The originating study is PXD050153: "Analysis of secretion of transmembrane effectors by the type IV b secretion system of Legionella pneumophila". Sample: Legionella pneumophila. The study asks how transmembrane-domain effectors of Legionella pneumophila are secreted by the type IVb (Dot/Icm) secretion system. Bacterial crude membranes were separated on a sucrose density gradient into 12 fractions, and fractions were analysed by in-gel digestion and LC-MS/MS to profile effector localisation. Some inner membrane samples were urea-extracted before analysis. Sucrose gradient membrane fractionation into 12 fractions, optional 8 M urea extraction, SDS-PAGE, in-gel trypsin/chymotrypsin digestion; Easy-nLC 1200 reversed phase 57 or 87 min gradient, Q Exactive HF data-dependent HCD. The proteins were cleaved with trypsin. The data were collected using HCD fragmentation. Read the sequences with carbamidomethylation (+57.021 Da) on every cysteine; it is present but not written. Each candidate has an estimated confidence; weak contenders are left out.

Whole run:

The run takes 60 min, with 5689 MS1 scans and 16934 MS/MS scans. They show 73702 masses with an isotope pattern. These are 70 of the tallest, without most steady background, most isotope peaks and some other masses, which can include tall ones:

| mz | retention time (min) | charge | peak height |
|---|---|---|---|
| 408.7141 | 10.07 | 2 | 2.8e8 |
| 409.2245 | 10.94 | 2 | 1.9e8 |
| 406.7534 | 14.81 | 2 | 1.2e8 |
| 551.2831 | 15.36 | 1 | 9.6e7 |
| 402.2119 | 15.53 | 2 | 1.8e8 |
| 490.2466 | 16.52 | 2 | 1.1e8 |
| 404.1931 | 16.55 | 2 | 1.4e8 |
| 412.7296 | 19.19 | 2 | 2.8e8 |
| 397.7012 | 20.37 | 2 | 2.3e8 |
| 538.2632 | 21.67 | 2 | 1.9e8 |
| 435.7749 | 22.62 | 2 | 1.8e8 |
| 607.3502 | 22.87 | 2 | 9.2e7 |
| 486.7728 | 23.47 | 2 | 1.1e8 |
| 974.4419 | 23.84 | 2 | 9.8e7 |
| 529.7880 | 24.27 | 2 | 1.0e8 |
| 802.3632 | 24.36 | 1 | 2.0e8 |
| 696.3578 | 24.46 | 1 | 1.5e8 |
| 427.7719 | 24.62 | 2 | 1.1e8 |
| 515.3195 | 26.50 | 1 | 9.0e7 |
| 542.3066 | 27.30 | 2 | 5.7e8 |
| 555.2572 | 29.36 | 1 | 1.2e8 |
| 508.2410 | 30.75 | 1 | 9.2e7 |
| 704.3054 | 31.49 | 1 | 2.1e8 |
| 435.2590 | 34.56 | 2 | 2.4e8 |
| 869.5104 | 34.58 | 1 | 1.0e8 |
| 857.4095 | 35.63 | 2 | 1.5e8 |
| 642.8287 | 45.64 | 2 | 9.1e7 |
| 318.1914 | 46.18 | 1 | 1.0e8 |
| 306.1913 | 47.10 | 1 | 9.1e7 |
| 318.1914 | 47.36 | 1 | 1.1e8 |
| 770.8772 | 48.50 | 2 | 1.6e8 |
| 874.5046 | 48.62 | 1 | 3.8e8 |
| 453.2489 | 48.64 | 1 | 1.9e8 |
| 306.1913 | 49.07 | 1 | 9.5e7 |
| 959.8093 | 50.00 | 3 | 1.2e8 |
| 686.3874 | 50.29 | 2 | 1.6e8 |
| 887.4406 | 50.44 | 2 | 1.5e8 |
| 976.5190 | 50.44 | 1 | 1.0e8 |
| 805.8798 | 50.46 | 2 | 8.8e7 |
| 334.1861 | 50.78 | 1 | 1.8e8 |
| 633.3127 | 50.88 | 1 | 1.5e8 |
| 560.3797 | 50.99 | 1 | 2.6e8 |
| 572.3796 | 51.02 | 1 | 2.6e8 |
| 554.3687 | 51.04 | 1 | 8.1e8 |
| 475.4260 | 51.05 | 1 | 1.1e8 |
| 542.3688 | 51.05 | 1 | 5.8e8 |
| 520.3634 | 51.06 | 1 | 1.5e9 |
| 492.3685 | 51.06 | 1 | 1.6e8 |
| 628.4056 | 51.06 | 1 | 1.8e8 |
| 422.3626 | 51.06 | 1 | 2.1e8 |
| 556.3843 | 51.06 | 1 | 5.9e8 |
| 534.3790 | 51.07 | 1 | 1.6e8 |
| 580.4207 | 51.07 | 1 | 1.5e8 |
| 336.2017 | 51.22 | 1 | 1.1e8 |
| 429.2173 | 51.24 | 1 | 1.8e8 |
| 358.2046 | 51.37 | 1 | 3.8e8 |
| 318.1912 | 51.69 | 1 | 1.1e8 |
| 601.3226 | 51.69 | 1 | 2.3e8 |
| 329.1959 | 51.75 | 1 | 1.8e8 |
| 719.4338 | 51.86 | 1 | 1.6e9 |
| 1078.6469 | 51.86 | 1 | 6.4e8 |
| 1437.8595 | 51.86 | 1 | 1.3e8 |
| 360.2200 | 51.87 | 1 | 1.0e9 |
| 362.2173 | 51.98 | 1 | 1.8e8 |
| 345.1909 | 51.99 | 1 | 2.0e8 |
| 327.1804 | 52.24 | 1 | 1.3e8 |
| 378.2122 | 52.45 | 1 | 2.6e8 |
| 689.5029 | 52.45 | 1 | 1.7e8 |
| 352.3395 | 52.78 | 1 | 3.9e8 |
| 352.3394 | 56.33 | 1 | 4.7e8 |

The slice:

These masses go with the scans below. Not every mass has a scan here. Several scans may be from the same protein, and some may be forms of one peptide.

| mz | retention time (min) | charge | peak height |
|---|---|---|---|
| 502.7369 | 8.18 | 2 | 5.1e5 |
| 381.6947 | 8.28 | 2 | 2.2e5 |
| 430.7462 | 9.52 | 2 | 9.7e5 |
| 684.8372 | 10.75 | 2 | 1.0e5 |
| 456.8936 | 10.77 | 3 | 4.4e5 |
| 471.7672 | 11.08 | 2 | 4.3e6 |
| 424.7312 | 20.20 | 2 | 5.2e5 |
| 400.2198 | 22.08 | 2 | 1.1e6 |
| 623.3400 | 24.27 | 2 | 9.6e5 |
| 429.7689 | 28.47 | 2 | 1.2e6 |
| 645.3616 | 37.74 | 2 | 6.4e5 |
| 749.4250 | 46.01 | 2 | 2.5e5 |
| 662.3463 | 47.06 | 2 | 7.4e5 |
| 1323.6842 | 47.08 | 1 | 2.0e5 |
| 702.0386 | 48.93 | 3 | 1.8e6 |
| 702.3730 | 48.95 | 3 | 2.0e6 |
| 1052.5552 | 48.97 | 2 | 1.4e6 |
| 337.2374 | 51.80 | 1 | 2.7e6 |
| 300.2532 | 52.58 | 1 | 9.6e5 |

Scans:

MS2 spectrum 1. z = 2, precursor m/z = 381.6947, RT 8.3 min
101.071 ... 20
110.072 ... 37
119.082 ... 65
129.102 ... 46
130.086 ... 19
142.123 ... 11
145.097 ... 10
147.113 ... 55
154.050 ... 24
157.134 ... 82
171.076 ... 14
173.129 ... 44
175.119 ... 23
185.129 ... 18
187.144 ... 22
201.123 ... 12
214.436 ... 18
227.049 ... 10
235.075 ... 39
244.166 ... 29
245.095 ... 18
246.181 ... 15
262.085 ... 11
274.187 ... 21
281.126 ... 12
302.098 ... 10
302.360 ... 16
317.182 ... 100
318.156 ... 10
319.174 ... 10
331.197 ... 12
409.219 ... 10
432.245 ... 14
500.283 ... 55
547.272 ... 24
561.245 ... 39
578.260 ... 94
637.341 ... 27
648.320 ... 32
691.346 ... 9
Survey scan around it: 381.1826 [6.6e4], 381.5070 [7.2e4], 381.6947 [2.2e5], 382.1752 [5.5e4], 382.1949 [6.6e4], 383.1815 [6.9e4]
Peptide call: ALSCSPK - high
Source protein: Methionine import ATP-binding protein MetN (metN, Q5ZUG5)
Annotated peaks:
101.071 ... 20 <unknown>
110.072 ... 37 <unknown>
119.082 ... 65 <unknown>
129.102 ... 46 <y1-H2O>
130.086 ... 19 <y1-NH3>
142.123 ... 11 <unknown>
145.097 ... 10 <unknown>
147.113 ... 55 <y1>
154.050 ... 24 <unknown>
157.134 ... 82 <a2>
171.076 ... 14 <unknown>
173.129 ... 44 <unknown>
175.119 ... 23 <unknown>
185.129 ... 18 <b2>
187.144 ... 22 <unknown>
201.123 ... 12 <unknown>
214.436 ... 18 <unknown>
227.049 ... 10 <unknown>
235.075 ... 39 <unknown>
244.166 ... 29 <y2>
245.095 ... 18 <unknown>
246.181 ... 15 <unknown>
262.085 ... 11 <unknown>
274.187 ... 21 <unknown>
281.126 ... 12 <unknown>
302.098 ... 10 <unknown>
302.360 ... 16 <unknown>
317.182 ... 100 <unknown>
318.156 ... 10 <unknown>
319.174 ... 10 <unknown>
331.197 ... 12 <y3>
409.219 ... 10 <unknown>
432.245 ... 14 <unknown>
500.283 ... 55 <unknown>
547.272 ... 24 <unknown>
561.245 ... 39 <unknown>
578.260 ... 94 <y5>
637.341 ... 27 <unknown>
648.320 ... 32 <unknown>
691.346 ... 9 <y6>

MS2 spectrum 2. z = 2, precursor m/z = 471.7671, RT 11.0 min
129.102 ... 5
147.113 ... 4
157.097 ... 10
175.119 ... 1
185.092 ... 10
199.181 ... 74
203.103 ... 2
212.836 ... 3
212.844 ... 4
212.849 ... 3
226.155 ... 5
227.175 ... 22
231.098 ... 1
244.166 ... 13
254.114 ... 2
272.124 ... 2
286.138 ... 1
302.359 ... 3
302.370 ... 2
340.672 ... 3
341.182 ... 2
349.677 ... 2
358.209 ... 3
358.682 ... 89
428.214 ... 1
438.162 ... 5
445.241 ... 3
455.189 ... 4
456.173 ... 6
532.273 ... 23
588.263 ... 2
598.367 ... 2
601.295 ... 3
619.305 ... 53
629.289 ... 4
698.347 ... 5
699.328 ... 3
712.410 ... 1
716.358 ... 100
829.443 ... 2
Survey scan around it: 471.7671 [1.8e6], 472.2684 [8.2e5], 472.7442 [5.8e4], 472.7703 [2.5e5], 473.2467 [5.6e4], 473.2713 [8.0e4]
Peptide call: ILPSSSNPK - very high
Source protein: Cytochrome d ubiquinol oxidase subunit II (cydB, A0AAN5PHH7)
Annotated peaks:
129.102 ... 5 <y1-H2O>
147.113 ... 4 <y1>
157.097 ... 10 <internal PS-CO>
175.119 ... 1 <unknown>
185.092 ... 10 <internal PS>
199.181 ... 74 <a2>
203.103 ... 2 <unknown>
212.836 ... 3 <unknown>
212.844 ... 4 <unknown>
212.849 ... 3 <unknown>
226.155 ... 5 <y2-H2O>
227.175 ... 22 <b2>
231.098 ... 1 <unknown>
244.166 ... 13 <y2>
254.114 ... 2 <internal PSS-H2O>
272.124 ... 2 <internal PSS>
286.138 ... 1 <unknown>
302.359 ... 3 <unknown>
302.370 ... 2 <unknown>
340.672 ... 3 <unknown>
341.182 ... 2 <y3-NH3>
349.677 ... 2 <y7-H2O++>
358.209 ... 3 <y3>
358.682 ... 89 <y7++>
428.214 ... 1 <y4-NH3>
438.162 ... 5 <unknown>
445.241 ... 3 <y4>
455.189 ... 4 <unknown>
456.173 ... 6 <unknown>
532.273 ... 23 <y5>
588.263 ... 2 <unknown>
598.367 ... 2 <unknown>
601.295 ... 3 <y6-H2O>
619.305 ... 53 <y6>
629.289 ... 4 <unknown>
698.347 ... 5 <y7-H2O>
699.328 ... 3 <y7-NH3>
712.410 ... 1 <unknown>
716.358 ... 100 <y7>
829.443 ... 2 <y8>

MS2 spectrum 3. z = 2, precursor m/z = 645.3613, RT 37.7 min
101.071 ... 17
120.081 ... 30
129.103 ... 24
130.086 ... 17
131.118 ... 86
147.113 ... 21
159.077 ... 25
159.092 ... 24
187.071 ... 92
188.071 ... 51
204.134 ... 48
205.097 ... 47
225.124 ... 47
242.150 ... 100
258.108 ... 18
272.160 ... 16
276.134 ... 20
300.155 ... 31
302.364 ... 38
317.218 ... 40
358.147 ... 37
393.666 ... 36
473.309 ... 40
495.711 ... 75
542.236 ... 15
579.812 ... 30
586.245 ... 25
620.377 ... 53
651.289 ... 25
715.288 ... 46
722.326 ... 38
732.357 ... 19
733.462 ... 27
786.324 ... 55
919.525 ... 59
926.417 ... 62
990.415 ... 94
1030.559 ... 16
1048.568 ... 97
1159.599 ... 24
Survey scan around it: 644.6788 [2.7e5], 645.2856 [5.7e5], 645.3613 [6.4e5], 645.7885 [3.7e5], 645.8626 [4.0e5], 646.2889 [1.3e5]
Peptide call: IQEGEIFGVIGK - very high
Source protein: Methionine import ATP-binding protein MetN (metN, Q5ZUG5)
Annotated peaks:
101.071 ... 17 <Q immonium>
120.081 ... 30 <F immonium>
129.103 ... 24 <y1-H2O>
130.086 ... 17 <y1-NH3>
131.118 ... 86 <unknown>
147.113 ... 21 <y1>
159.077 ... 25 <unknown>
159.092 ... 24 <unknown>
187.071 ... 92 <unknown>
188.071 ... 51 <unknown>
204.134 ... 48 <y2>
205.097 ... 47 <unknown>
225.124 ... 47 <b2-NH3>
242.150 ... 100 <b2>
258.108 ... 18 <unknown>
272.160 ... 16 <unknown>
276.134 ... 20 <unknown>
300.155 ... 31 <internal GEI>
302.364 ... 38 <unknown>
317.218 ... 40 <y3>
358.147 ... 37 <unknown>
393.666 ... 36 <unknown>
473.309 ... 40 <y5>
495.711 ... 75 <unknown>
542.236 ... 15 <unknown>
579.812 ... 30 <y11-H2O++>
586.245 ... 25 <unknown>
620.377 ... 53 <y6>
651.289 ... 25 <unknown>
715.288 ... 46 <unknown>
722.326 ... 38 <unknown>
732.357 ... 19 <unknown>
733.462 ... 27 <y7>
786.324 ... 55 <unknown>
919.525 ... 59 <y9>
926.417 ... 62 <unknown>
990.415 ... 94 <unknown>
1030.559 ... 16 <y10-H2O>
1048.568 ... 97 <y10>
1159.599 ... 24 <y11-NH3>

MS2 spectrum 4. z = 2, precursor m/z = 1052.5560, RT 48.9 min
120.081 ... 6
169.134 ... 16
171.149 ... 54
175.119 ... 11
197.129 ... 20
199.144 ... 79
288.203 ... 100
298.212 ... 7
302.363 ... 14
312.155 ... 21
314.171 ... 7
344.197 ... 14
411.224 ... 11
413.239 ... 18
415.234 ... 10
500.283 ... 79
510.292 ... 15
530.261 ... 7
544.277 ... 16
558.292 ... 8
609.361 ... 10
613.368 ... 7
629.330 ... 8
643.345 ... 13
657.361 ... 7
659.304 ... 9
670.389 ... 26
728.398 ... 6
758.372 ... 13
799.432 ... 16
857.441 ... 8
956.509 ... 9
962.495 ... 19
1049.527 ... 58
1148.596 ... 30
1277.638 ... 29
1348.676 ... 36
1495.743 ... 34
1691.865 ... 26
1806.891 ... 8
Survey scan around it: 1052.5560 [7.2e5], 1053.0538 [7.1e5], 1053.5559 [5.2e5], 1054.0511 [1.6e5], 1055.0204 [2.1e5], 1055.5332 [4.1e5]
Peptide call: VVVDPVFAEVSYEGIPDIR - very high
Source protein: Alpha-L-glutamate ligase-like protein (JBJ86_11820, A0AAN5PKK7)
Annotated peaks:
120.081 ... 6 <F immonium>
169.134 ... 16 <internal PV-CO>
171.149 ... 54 <a2>
175.119 ... 11 <y1>
197.129 ... 20 <internal PV>
199.144 ... 79 <b2>
288.203 ... 100 <y2>
298.212 ... 7 <b3>
302.363 ... 14 <unknown>
312.155 ... 21 <internal VDP>
314.171 ... 7 <internal VVD>
344.197 ... 14 <internal PVF>
411.224 ... 11 <internal VVDP>
413.239 ... 18 <b4>
415.234 ... 10 <internal PVFA>
500.283 ... 79 <y4>
510.292 ... 15 <b5>
530.261 ... 7 <unknown>
544.277 ... 16 <internal PVFAE>
558.292 ... 8 <unknown>
609.361 ... 10 <b6>
613.368 ... 7 <y5>
629.330 ... 8 <unknown>
643.345 ... 13 <internal PVFAEV>
657.361 ... 7 <unknown>
659.304 ... 9 <unknown>
670.389 ... 26 <y6>
728.398 ... 6 <unknown>
758.372 ... 13 <unknown>
799.432 ... 16 <y7>
857.441 ... 8 <unknown>
956.509 ... 9 <b9>
962.495 ... 19 <y8>
1049.527 ... 58 <y9>
1148.596 ... 30 <y10>
1277.638 ... 29 <y11>
1348.676 ... 36 <y12>
1495.743 ... 34 <y13>
1691.865 ... 26 <y15>
1806.891 ... 8 <y16>

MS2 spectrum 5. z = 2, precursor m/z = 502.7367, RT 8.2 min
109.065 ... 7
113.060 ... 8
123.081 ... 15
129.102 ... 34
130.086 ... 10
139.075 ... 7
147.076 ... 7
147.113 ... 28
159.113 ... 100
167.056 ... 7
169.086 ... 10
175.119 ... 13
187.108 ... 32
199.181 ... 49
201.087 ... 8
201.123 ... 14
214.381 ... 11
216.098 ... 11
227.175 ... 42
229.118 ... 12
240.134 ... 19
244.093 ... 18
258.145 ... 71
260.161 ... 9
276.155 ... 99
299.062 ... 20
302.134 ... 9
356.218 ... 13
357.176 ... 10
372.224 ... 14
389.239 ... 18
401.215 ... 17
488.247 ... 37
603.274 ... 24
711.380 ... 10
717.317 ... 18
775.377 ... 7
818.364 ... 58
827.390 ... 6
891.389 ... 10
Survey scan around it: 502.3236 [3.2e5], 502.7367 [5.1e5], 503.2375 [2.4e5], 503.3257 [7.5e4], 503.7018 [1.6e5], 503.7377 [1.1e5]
Peptide call: LDEQM[Oxidation]PQK - high
Source protein: Ubiquinone biosynthesis accessory factor UbiJ (ubiJ, A0AAN5PFX0)
Annotated peaks:
109.065 ... 7 <unknown>
113.060 ... 8 <unknown>
123.081 ... 15 <unknown>
129.102 ... 34 <y1-H2O>
130.086 ... 10 <y1-NH3>
139.075 ... 7 <unknown>
147.076 ... 7 <unknown>
147.113 ... 28 <y1>
159.113 ... 100 <unknown>
167.056 ... 7 <unknown>
169.086 ... 10 <unknown>
175.119 ... 13 <unknown>
187.108 ... 32 <unknown>
199.181 ... 49 <unknown>
201.087 ... 8 <unknown>
201.123 ... 14 <a2>
214.381 ... 11 <unknown>
216.098 ... 11 <unknown>
227.175 ... 42 <unknown>
229.118 ... 12 <b2>
240.134 ... 19 <unknown>
244.093 ... 18 <unknown>
258.145 ... 71 <y2-NH3>
260.161 ... 9 <unknown>
276.155 ... 99 <unknown>
299.062 ... 20 <unknown>
302.134 ... 9 <unknown>
356.218 ... 13 <unknown>
357.176 ... 10 <unknown>
372.224 ... 14 <y3>
389.239 ... 18 <unknown>
401.215 ... 17 <unknown>
488.247 ... 37 <unknown>
603.274 ... 24 <unknown>
711.380 ... 10 <unknown>
717.317 ... 18 <unknown>
775.377 ... 7 <unknown>
818.364 ... 58 <unknown>
827.390 ... 6 <y7-CH4SO>
891.389 ... 10 <y7>

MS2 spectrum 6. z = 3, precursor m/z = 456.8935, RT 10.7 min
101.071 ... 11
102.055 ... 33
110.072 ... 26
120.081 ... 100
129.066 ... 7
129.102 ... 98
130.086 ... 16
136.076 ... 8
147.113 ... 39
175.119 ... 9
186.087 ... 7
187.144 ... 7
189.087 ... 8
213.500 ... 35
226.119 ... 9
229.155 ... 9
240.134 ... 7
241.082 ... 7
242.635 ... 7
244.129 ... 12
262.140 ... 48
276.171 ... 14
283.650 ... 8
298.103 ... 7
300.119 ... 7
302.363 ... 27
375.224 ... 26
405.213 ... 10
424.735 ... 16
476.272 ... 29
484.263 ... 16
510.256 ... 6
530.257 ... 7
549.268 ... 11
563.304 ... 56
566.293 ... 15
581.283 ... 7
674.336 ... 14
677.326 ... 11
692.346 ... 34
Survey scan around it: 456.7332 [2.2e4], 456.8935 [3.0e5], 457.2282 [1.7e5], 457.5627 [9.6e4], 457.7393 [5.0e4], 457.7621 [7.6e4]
Peptide call: FKESGQESTLDK - very high
Source protein: Alpha-L-glutamate ligase-like protein (JBJ86_11820, A0AAN5PKK7)
Annotated peaks:
101.071 ... 11 <Q immonium>
102.055 ... 33 <E immonium>
110.072 ... 26 <unknown>
120.081 ... 100 <F immonium>
129.066 ... 7 <unknown>
129.102 ... 98 <y1-H2O>
130.086 ... 16 <y1-NH3>
136.076 ... 8 <unknown>
147.113 ... 39 <y1>
175.119 ... 9 <unknown>
186.087 ... 7 <internal GQ>
187.144 ... 7 <unknown>
189.087 ... 8 <internal ST>
213.500 ... 35 <unknown>
226.119 ... 9 <unknown>
229.155 ... 9 <unknown>
240.134 ... 7 <unknown>
241.082 ... 7 <unknown>
242.635 ... 7 <unknown>
244.129 ... 12 <y2-H2O>
262.140 ... 48 <y2>
276.171 ... 14 <b2>
283.650 ... 8 <unknown>
298.103 ... 7 <unknown>
300.119 ... 7 <unknown>
302.363 ... 27 <unknown>
375.224 ... 26 <y3>
405.213 ... 10 <b3>
424.735 ... 16 <unknown>
476.272 ... 29 <y4>
484.263 ... 16 <unknown>
510.256 ... 6 <unknown>
530.257 ... 7 <unknown>
549.268 ... 11 <b5>
563.304 ... 56 <y5>
566.293 ... 15 <unknown>
581.283 ... 7 <unknown>
674.336 ... 14 <y6-H2O>
677.326 ... 11 <b6>
692.346 ... 34 <y6>

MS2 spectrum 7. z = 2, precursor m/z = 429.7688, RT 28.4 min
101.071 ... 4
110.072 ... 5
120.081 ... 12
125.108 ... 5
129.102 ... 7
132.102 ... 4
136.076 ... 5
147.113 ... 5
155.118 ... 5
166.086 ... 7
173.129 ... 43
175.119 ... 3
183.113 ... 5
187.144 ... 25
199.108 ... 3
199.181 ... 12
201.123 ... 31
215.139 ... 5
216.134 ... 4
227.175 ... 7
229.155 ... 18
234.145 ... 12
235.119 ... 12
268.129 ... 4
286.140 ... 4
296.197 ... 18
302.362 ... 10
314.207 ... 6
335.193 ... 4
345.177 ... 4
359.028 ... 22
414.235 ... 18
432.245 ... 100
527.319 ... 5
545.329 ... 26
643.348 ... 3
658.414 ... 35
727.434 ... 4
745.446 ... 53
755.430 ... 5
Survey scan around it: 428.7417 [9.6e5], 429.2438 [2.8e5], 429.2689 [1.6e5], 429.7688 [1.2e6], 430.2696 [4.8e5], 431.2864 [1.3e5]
Peptide call: LSLLPTSK - very high
Source protein: Ubiquinone biosynthesis accessory factor UbiJ (ubiJ, A0AAN5PFX0)
Annotated peaks:
101.071 ... 4 <unknown>
110.072 ... 5 <unknown>
120.081 ... 12 <unknown>
125.108 ... 5 <unknown>
129.102 ... 7 <y1-H2O>
132.102 ... 4 <unknown>
136.076 ... 5 <unknown>
147.113 ... 5 <y1>
155.118 ... 5 <unknown>
166.086 ... 7 <unknown>
173.129 ... 43 <a2>
175.119 ... 3 <unknown>
183.113 ... 5 <b2-H2O>
187.144 ... 25 <unknown>
199.108 ... 3 <internal PT>
199.181 ... 12 <internal LL-CO>
201.123 ... 31 <b2>
215.139 ... 5 <unknown>
216.134 ... 4 <y2-H2O>
227.175 ... 7 <internal LL>
229.155 ... 18 <unknown>
234.145 ... 12 <y2>
235.119 ... 12 <unknown>
268.129 ... 4 <internal PTS-H2O>
286.140 ... 4 <internal PTS>
296.197 ... 18 <b3-H2O>
302.362 ... 10 <unknown>
314.207 ... 6 <b3>
335.193 ... 4 <y3>
345.177 ... 4 <unknown>
359.028 ... 22 <unknown>
414.235 ... 18 <y4-H2O>
432.245 ... 100 <y4>
527.319 ... 5 <y5-H2O>
545.329 ... 26 <y5>
643.348 ... 3 <unknown>
658.414 ... 35 <y6>
727.434 ... 4 <y7-H2O>
745.446 ... 53 <y7>
755.430 ... 5 <unknown>

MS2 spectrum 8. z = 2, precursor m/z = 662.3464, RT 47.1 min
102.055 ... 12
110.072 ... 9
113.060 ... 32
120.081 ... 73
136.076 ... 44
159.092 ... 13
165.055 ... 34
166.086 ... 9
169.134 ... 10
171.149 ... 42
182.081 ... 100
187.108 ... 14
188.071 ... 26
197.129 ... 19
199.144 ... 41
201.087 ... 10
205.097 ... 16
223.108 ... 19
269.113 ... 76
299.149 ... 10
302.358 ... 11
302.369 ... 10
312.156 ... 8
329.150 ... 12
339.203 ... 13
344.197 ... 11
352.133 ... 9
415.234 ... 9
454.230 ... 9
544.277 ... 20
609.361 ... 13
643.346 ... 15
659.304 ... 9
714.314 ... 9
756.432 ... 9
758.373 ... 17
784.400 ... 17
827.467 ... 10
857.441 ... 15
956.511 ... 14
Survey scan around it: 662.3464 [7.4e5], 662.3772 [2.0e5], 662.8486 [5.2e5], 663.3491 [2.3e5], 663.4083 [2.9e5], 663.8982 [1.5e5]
Relative to scan 4, the neutral mass is about 780.42 Da lighter. The peaks in common include scan 4's b2, b6 and b9. Shifted by that mass: that scan's y8 to 182.08 (y1 here), y9 to 269.11 (y2 here).
Peptide call: VVVDPVFAEVSY - very high
Source protein: Alpha-L-glutamate ligase-like protein (JBJ86_11820, A0AAN5PKK7)
Annotated peaks:
102.055 ... 12 <E immonium>
110.072 ... 9 <unknown>
113.060 ... 32 <unknown>
120.081 ... 73 <F immonium>
136.076 ... 44 <Y immonium>
159.092 ... 13 <unknown>
165.055 ... 34 <unknown>
166.086 ... 9 <unknown>
169.134 ... 10 <internal PV-CO>
171.149 ... 42 <a2>
182.081 ... 100 <y1>
187.108 ... 14 <internal VS>
188.071 ... 26 <unknown>
197.129 ... 19 <internal PV>
199.144 ... 41 <b2>
201.087 ... 10 <internal AE>
205.097 ... 16 <unknown>
223.108 ... 19 <unknown>
269.113 ... 76 <y2>
299.149 ... 10 <unknown>
302.358 ... 11 <unknown>
302.369 ... 10 <unknown>
312.156 ... 8 <internal VDP>
329.150 ... 12 <unknown>
339.203 ... 13 <unknown>
344.197 ... 11 <internal PVF>
352.133 ... 9 <unknown>
415.234 ... 9 <internal PVFA>
454.230 ... 9 <unknown>
544.277 ... 20 <internal PVFAE>
609.361 ... 13 <b6>
643.346 ... 15 <internal PVFAEV>
659.304 ... 9 <unknown>
714.314 ... 9 <unknown>
756.432 ... 9 <b7>
758.373 ... 17 <unknown>
784.400 ... 17 <unknown>
827.467 ... 10 <b8>
857.441 ... 15 <unknown>
956.511 ... 14 <b9>

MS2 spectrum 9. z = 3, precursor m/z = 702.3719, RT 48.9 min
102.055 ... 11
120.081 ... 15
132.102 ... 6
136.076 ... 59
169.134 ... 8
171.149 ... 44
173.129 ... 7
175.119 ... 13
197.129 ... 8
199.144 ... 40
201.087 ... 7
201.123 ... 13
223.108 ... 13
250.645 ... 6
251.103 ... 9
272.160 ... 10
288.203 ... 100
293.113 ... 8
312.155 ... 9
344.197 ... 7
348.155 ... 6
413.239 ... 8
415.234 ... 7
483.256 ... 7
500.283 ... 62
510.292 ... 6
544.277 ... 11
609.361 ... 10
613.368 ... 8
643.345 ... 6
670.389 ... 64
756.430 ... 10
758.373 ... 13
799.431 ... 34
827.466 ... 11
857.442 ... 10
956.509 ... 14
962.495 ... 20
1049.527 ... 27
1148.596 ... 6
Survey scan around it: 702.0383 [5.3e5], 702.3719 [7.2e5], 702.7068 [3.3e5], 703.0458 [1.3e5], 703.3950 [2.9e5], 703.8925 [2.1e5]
Peptide call: VVVDPVFAEVSYEGIPDIR picked at isotope +1 - very high
Source protein: Alpha-L-glutamate ligase-like protein (JBJ86_11820, A0AAN5PKK7)
Annotated peaks:
102.055 ... 11 <E immonium>
120.081 ... 15 <F immonium>
132.102 ... 6 <unknown>
136.076 ... 59 <Y immonium>
169.134 ... 8 <internal PV-CO>
171.149 ... 44 <a2>
173.129 ... 7 <unknown>
175.119 ... 13 <y1>
197.129 ... 8 <internal PV>
199.144 ... 40 <b2>
201.087 ... 7 <internal AE>
201.123 ... 13 <unknown>
223.108 ... 13 <internal SY-CO>
250.645 ... 6 <y4++>
251.103 ... 9 <internal SY>
272.160 ... 10 <unknown>
288.203 ... 100 <y2>
293.113 ... 8 <internal YE>
312.155 ... 9 <internal VDP>
344.197 ... 7 <internal PVF>
348.155 ... 6 <internal FAE>
413.239 ... 8 <b4>
415.234 ... 7 <internal PVFA>
483.256 ... 7 <y4-NH3>
500.283 ... 62 <y4>
510.292 ... 6 <b5>
544.277 ... 11 <internal PVFAE>
609.361 ... 10 <b6>
613.368 ... 8 <y5>
643.345 ... 6 <internal PVFAEV>
670.389 ... 64 <y6>
756.430 ... 10 <b7>
758.373 ... 13 <unknown>
799.431 ... 34 <y7>
827.466 ... 11 <b8>
857.442 ... 10 <unknown>
956.509 ... 14 <b9>
962.495 ... 20 <y8>
1049.527 ... 27 <y9>
1148.596 ... 6 <y10>

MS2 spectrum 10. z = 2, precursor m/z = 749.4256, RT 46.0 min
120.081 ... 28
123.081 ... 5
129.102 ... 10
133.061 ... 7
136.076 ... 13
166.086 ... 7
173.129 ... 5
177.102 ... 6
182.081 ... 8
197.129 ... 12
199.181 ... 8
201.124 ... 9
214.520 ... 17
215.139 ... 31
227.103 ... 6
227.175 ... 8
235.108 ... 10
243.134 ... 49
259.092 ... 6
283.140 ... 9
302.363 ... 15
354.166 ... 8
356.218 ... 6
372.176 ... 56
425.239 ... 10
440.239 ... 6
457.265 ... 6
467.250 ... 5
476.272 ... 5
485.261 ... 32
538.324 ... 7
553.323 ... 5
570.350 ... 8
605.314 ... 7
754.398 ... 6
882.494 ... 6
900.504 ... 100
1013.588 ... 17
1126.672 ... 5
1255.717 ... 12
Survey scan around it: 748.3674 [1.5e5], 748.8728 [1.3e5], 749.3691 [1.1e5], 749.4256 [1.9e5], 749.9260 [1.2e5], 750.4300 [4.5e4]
Peptide call: IEELLPVVELTDK - very high
Source protein: Methionine import ATP-binding protein MetN (metN, Q5ZUG5)
Annotated peaks:
120.081 ... 28 <unknown>
123.081 ... 5 <unknown>
129.102 ... 10 <y1-H2O>
133.061 ... 7 <unknown>
136.076 ... 13 <unknown>
166.086 ... 7 <unknown>
173.129 ... 5 <unknown>
177.102 ... 6 <unknown>
182.081 ... 8 <unknown>
197.129 ... 12 <internal PV>
199.181 ... 8 <internal LL-CO>
201.124 ... 9 <unknown>
214.520 ... 17 <unknown>
215.139 ... 31 <a2>
227.103 ... 6 <unknown>
227.175 ... 8 <internal LL>
235.108 ... 10 <unknown>
243.134 ... 49 <b2>
259.092 ... 6 <internal EE>
283.140 ... 9 <unknown>
302.363 ... 15 <unknown>
354.166 ... 8 <b3-H2O>
356.218 ... 6 <internal ELL>
372.176 ... 56 <b3>
425.239 ... 10 <internal PVVE>
440.239 ... 6 <unknown>
457.265 ... 6 <a4>
467.250 ... 5 <b4-H2O>
476.272 ... 5 <y4>
485.261 ... 32 <b4>
538.324 ... 7 <internal PVVEL>
553.323 ... 5 <unknown>
570.350 ... 8 <unknown>
605.314 ... 7 <y5>
754.398 ... 6 <unknown>
882.494 ... 6 <y8-H2O>
900.504 ... 100 <y8>
1013.588 ... 17 <y9>
1126.672 ... 5 <y10>
1255.717 ... 12 <y11>

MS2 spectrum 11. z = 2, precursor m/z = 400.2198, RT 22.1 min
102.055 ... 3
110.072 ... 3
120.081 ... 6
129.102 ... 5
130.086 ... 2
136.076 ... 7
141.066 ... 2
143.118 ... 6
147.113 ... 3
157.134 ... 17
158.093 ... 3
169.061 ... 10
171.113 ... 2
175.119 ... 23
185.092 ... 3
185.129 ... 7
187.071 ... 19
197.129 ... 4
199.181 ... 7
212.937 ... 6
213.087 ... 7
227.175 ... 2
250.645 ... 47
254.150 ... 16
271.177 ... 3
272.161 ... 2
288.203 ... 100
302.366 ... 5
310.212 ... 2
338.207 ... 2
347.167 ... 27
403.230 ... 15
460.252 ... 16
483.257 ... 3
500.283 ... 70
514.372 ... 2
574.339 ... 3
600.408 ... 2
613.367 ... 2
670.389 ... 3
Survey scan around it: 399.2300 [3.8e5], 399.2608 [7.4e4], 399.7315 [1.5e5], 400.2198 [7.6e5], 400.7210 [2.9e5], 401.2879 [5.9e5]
Against scan 4, the neutral mass is about 1304.67 Da lighter. Shared peaks include that scan's y1, y2, y4, y5 and y6.
Peptide call: EGIPDIR - very high
Source protein: Alpha-L-glutamate ligase-like protein (JBJ86_11820, A0AAN5PKK7)
Annotated peaks:
102.055 ... 3 <a1>
110.072 ... 3 <unknown>
120.081 ... 6 <unknown>
129.102 ... 5 <unknown>
130.086 ... 2 <unknown>
136.076 ... 7 <unknown>
141.066 ... 2 <unknown>
143.118 ... 6 <internal GI-CO>
147.113 ... 3 <unknown>
157.134 ... 17 <unknown>
158.093 ... 3 <y1-NH3>
169.061 ... 10 <b2-H2O>
171.113 ... 2 <internal GI>
175.119 ... 23 <y1>
185.092 ... 3 <internal PD-CO>
185.129 ... 7 <unknown>
187.071 ... 19 <b2>
197.129 ... 4 <unknown>
199.181 ... 7 <unknown>
212.937 ... 6 <unknown>
213.087 ... 7 <internal PD>
227.175 ... 2 <unknown>
250.645 ... 47 <y4++>
254.150 ... 16 <unknown>
271.177 ... 3 <y2-NH3>
272.161 ... 2 <a3>
288.203 ... 100 <y2>
302.366 ... 5 <unknown>
310.212 ... 2 <unknown>
338.207 ... 2 <unknown>
347.167 ... 27 <unknown>
403.230 ... 15 <y3>
460.252 ... 16 <unknown>
483.257 ... 3 <y4-NH3>
500.283 ... 70 <y4>
514.372 ... 2 <unknown>
574.339 ... 3 <unknown>
600.408 ... 2 <unknown>
613.367 ... 2 <y5>
670.389 ... 3 <y6>

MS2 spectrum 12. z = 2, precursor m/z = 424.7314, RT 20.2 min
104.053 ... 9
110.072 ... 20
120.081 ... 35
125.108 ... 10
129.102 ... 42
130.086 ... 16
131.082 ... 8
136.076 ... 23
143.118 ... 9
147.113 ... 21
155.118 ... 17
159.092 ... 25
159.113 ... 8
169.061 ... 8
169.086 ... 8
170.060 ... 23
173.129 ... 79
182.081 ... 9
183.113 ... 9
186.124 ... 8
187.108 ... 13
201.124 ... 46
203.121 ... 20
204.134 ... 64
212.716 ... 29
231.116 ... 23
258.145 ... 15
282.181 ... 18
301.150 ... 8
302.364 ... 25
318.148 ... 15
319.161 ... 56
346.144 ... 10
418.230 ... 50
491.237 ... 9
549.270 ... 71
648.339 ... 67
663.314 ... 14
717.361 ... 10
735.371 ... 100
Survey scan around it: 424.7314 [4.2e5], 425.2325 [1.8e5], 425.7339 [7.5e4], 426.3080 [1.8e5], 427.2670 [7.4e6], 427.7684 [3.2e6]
Peptide call: LSVMVDGK - very high
Source protein: Methionine import ATP-binding protein MetN (metN, Q5ZUG5)
Annotated peaks:
104.053 ... 9 <M immonium>
110.072 ... 20 <unknown>
120.081 ... 35 <unknown>
125.108 ... 10 <unknown>
129.102 ... 42 <y1-H2O>
130.086 ... 16 <y1-NH3>
131.082 ... 8 <unknown>
136.076 ... 23 <unknown>
143.118 ... 9 <unknown>
147.113 ... 21 <y1>
155.118 ... 17 <unknown>
159.092 ... 25 <unknown>
159.113 ... 8 <unknown>
169.061 ... 8 <unknown>
169.086 ... 8 <unknown>
170.060 ... 23 <unknown>
173.129 ... 79 <a2>
182.081 ... 9 <unknown>
183.113 ... 9 <b2-H2O>
186.124 ... 8 <y2-H2O>
187.108 ... 13 <y2-NH3>
201.124 ... 46 <b2>
203.121 ... 20 <internal VM-CO>
204.134 ... 64 <y2>
212.716 ... 29 <unknown>
231.116 ... 23 <internal VM>
258.145 ... 15 <unknown>
282.181 ... 18 <b3-H2O>
301.150 ... 8 <y3-H2O>
302.364 ... 25 <unknown>
318.148 ... 15 <internal SVM>
319.161 ... 56 <y3>
346.144 ... 10 <internal MVD>
418.230 ... 50 <y4>
491.237 ... 9 <unknown>
549.270 ... 71 <y5>
648.339 ... 67 <y6>
663.314 ... 14 <unknown>
717.361 ... 10 <y7-H2O>
735.371 ... 100 <y7>

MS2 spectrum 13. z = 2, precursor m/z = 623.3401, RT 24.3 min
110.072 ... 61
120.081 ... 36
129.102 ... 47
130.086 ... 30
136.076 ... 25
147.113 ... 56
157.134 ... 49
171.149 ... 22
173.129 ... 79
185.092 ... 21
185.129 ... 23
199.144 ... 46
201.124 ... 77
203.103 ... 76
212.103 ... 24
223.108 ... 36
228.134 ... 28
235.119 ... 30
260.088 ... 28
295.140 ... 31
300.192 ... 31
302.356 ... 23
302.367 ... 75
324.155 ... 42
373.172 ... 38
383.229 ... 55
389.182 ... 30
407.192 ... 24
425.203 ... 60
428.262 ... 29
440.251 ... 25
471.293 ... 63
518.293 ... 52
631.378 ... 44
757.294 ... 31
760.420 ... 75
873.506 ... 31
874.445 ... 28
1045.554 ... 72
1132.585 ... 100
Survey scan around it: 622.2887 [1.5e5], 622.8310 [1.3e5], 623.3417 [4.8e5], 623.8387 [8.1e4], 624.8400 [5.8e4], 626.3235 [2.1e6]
Peptide call: ISGDIELGQSVK - very high
Source protein: Ubiquinone biosynthesis accessory factor UbiJ (ubiJ, A0AAN5PFX0)
Annotated peaks:
110.072 ... 61 <unknown>
120.081 ... 36 <unknown>
129.102 ... 47 <y1-H2O>
130.086 ... 30 <y1-NH3>
136.076 ... 25 <unknown>
147.113 ... 56 <y1>
157.134 ... 49 <unknown>
171.149 ... 22 <unknown>
173.129 ... 79 <a2>
185.092 ... 21 <unknown>
185.129 ... 23 <unknown>
199.144 ... 46 <unknown>
201.124 ... 77 <b2>
203.103 ... 76 <unknown>
212.103 ... 24 <unknown>
223.108 ... 36 <unknown>
228.134 ... 28 <unknown>
235.119 ... 30 <unknown>
260.088 ... 28 <internal SGD>
295.140 ... 31 <unknown>
300.192 ... 31 <unknown>
302.356 ... 23 <unknown>
302.367 ... 75 <unknown>
324.155 ... 42 <unknown>
373.172 ... 38 <b4>
383.229 ... 55 <unknown>
389.182 ... 30 <unknown>
407.192 ... 24 <unknown>
425.203 ... 60 <unknown>
428.262 ... 29 <unknown>
440.251 ... 25 <unknown>
471.293 ... 63 <unknown>
518.293 ... 52 <y5>
631.378 ... 44 <y6>
757.294 ... 31 <unknown>
760.420 ... 75 <y7>
873.506 ... 31 <y8>
874.445 ... 28 <unknown>
1045.554 ... 72 <y10>
1132.585 ... 100 <y11>

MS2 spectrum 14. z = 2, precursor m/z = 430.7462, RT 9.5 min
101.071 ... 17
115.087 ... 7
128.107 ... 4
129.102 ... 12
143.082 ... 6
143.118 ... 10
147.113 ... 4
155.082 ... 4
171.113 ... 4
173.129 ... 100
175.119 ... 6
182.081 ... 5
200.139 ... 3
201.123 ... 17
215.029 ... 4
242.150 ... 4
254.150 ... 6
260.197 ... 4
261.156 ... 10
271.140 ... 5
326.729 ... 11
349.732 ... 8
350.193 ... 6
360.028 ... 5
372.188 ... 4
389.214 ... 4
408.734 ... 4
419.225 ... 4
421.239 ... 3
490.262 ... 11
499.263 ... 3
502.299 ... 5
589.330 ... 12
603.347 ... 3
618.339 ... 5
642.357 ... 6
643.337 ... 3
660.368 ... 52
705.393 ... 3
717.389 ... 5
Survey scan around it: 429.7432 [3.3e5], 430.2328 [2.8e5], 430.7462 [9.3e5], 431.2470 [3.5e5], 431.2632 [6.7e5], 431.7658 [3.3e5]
Peptide call: TVGTLQNK - very high
Source protein: Cytochrome d ubiquinol oxidase subunit II (cydB, A0AAN5PHH7)
Annotated peaks:
101.071 ... 17 <Q immonium>
115.087 ... 7 <unknown>
128.107 ... 4 <unknown>
129.102 ... 12 <y1-H2O>
143.082 ... 6 <unknown>
143.118 ... 10 <unknown>
147.113 ... 4 <y1>
155.082 ... 4 <unknown>
171.113 ... 4 <unknown>
173.129 ... 100 <a2>
175.119 ... 6 <unknown>
182.081 ... 5 <unknown>
200.139 ... 3 <unknown>
201.123 ... 17 <b2>
215.029 ... 4 <unknown>
242.150 ... 4 <internal LQ>
254.150 ... 6 <unknown>
260.197 ... 4 <unknown>
261.156 ... 10 <y2>
271.140 ... 5 <unknown>
326.729 ... 11 <unknown>
349.732 ... 8 <unknown>
350.193 ... 6 <unknown>
360.028 ... 5 <unknown>
372.188 ... 4 <y3-NH3>
389.214 ... 4 <y3>
408.734 ... 4 <unknown>
419.225 ... 4 <unknown>
421.239 ... 3 <unknown>
490.262 ... 11 <unknown>
499.263 ... 3 <unknown>
502.299 ... 5 <y4>
589.330 ... 12 <unknown>
603.347 ... 3 <y5>
618.339 ... 5 <unknown>
642.357 ... 6 <y6-H2O>
643.337 ... 3 <y6-NH3>
660.368 ... 52 <y6>
705.393 ... 3 <unknown>
717.389 ... 5 <unknown>

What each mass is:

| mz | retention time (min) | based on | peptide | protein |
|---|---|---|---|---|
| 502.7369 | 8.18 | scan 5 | LDEQM[Oxidation]PQK | ubiJ |
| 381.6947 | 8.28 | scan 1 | ALSCSPK | metN |
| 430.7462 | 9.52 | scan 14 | TVGTLQNK | cydB |
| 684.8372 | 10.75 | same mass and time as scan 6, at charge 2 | FKESGQESTLDK | Alpha-L-glutamate ligase-like protein (A0AAN5PKK7) |
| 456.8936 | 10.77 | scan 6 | FKESGQESTLDK | Alpha-L-glutamate ligase-like protein (A0AAN5PKK7) |
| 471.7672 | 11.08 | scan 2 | ILPSSSNPK | cydB |
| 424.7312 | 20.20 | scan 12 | LSVMVDGK | metN |
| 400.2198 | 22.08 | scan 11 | EGIPDIR | Alpha-L-glutamate ligase-like protein (A0AAN5PKK7) |
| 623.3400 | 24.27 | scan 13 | ISGDIELGQSVK | ubiJ |
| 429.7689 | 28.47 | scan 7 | LSLLPTSK | ubiJ |
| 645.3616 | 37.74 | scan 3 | IQEGEIFGVIGK | metN |
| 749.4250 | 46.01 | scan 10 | IEELLPVVELTDK | metN |
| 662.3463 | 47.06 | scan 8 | VVVDPVFAEVSY | Alpha-L-glutamate ligase-like protein (A0AAN5PKK7) |
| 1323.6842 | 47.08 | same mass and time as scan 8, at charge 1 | VVVDPVFAEVSY | Alpha-L-glutamate ligase-like protein (A0AAN5PKK7) |
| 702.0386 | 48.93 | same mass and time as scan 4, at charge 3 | VVVDPVFAEVSYEGIPDIR | Alpha-L-glutamate ligase-like protein (A0AAN5PKK7) |
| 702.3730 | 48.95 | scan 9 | VVVDPVFAEVSYEGIPDIR picked at isotope +1 | Alpha-L-glutamate ligase-like protein (A0AAN5PKK7) |
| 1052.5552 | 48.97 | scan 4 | VVVDPVFAEVSYEGIPDIR | Alpha-L-glutamate ligase-like protein (A0AAN5PKK7) |
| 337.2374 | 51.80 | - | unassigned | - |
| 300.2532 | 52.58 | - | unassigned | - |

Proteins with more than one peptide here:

- Scans 1, 3, 10 and 12: 4 peptides of Methionine import ATP-binding protein MetN (metN, Q5ZUG5). These scans cover residues 24-35, 117-129, 150-156 and 207-214 of its 341 residues.
- Scans 2 and 14: 2 peptides of Cytochrome d ubiquinol oxidase subunit II (cydB, A0AAN5PHH7). These scans cover residues 193-200 and 313-321 of its 378 residues.
- Scans 4, 6, 8, 9 and 11: 4 peptides of Alpha-L-glutamate ligase-like protein (JBJ86_11820, A0AAN5PKK7). These scans cover residues 143-161 and 294-305 of its 315 residues.
- Scans 5, 7 and 13: 3 peptides of Ubiquinone biosynthesis accessory factor UbiJ (ubiJ, A0AAN5PFX0). These scans cover residues 22-29, 82-89 and 100-111 of its 207 residues.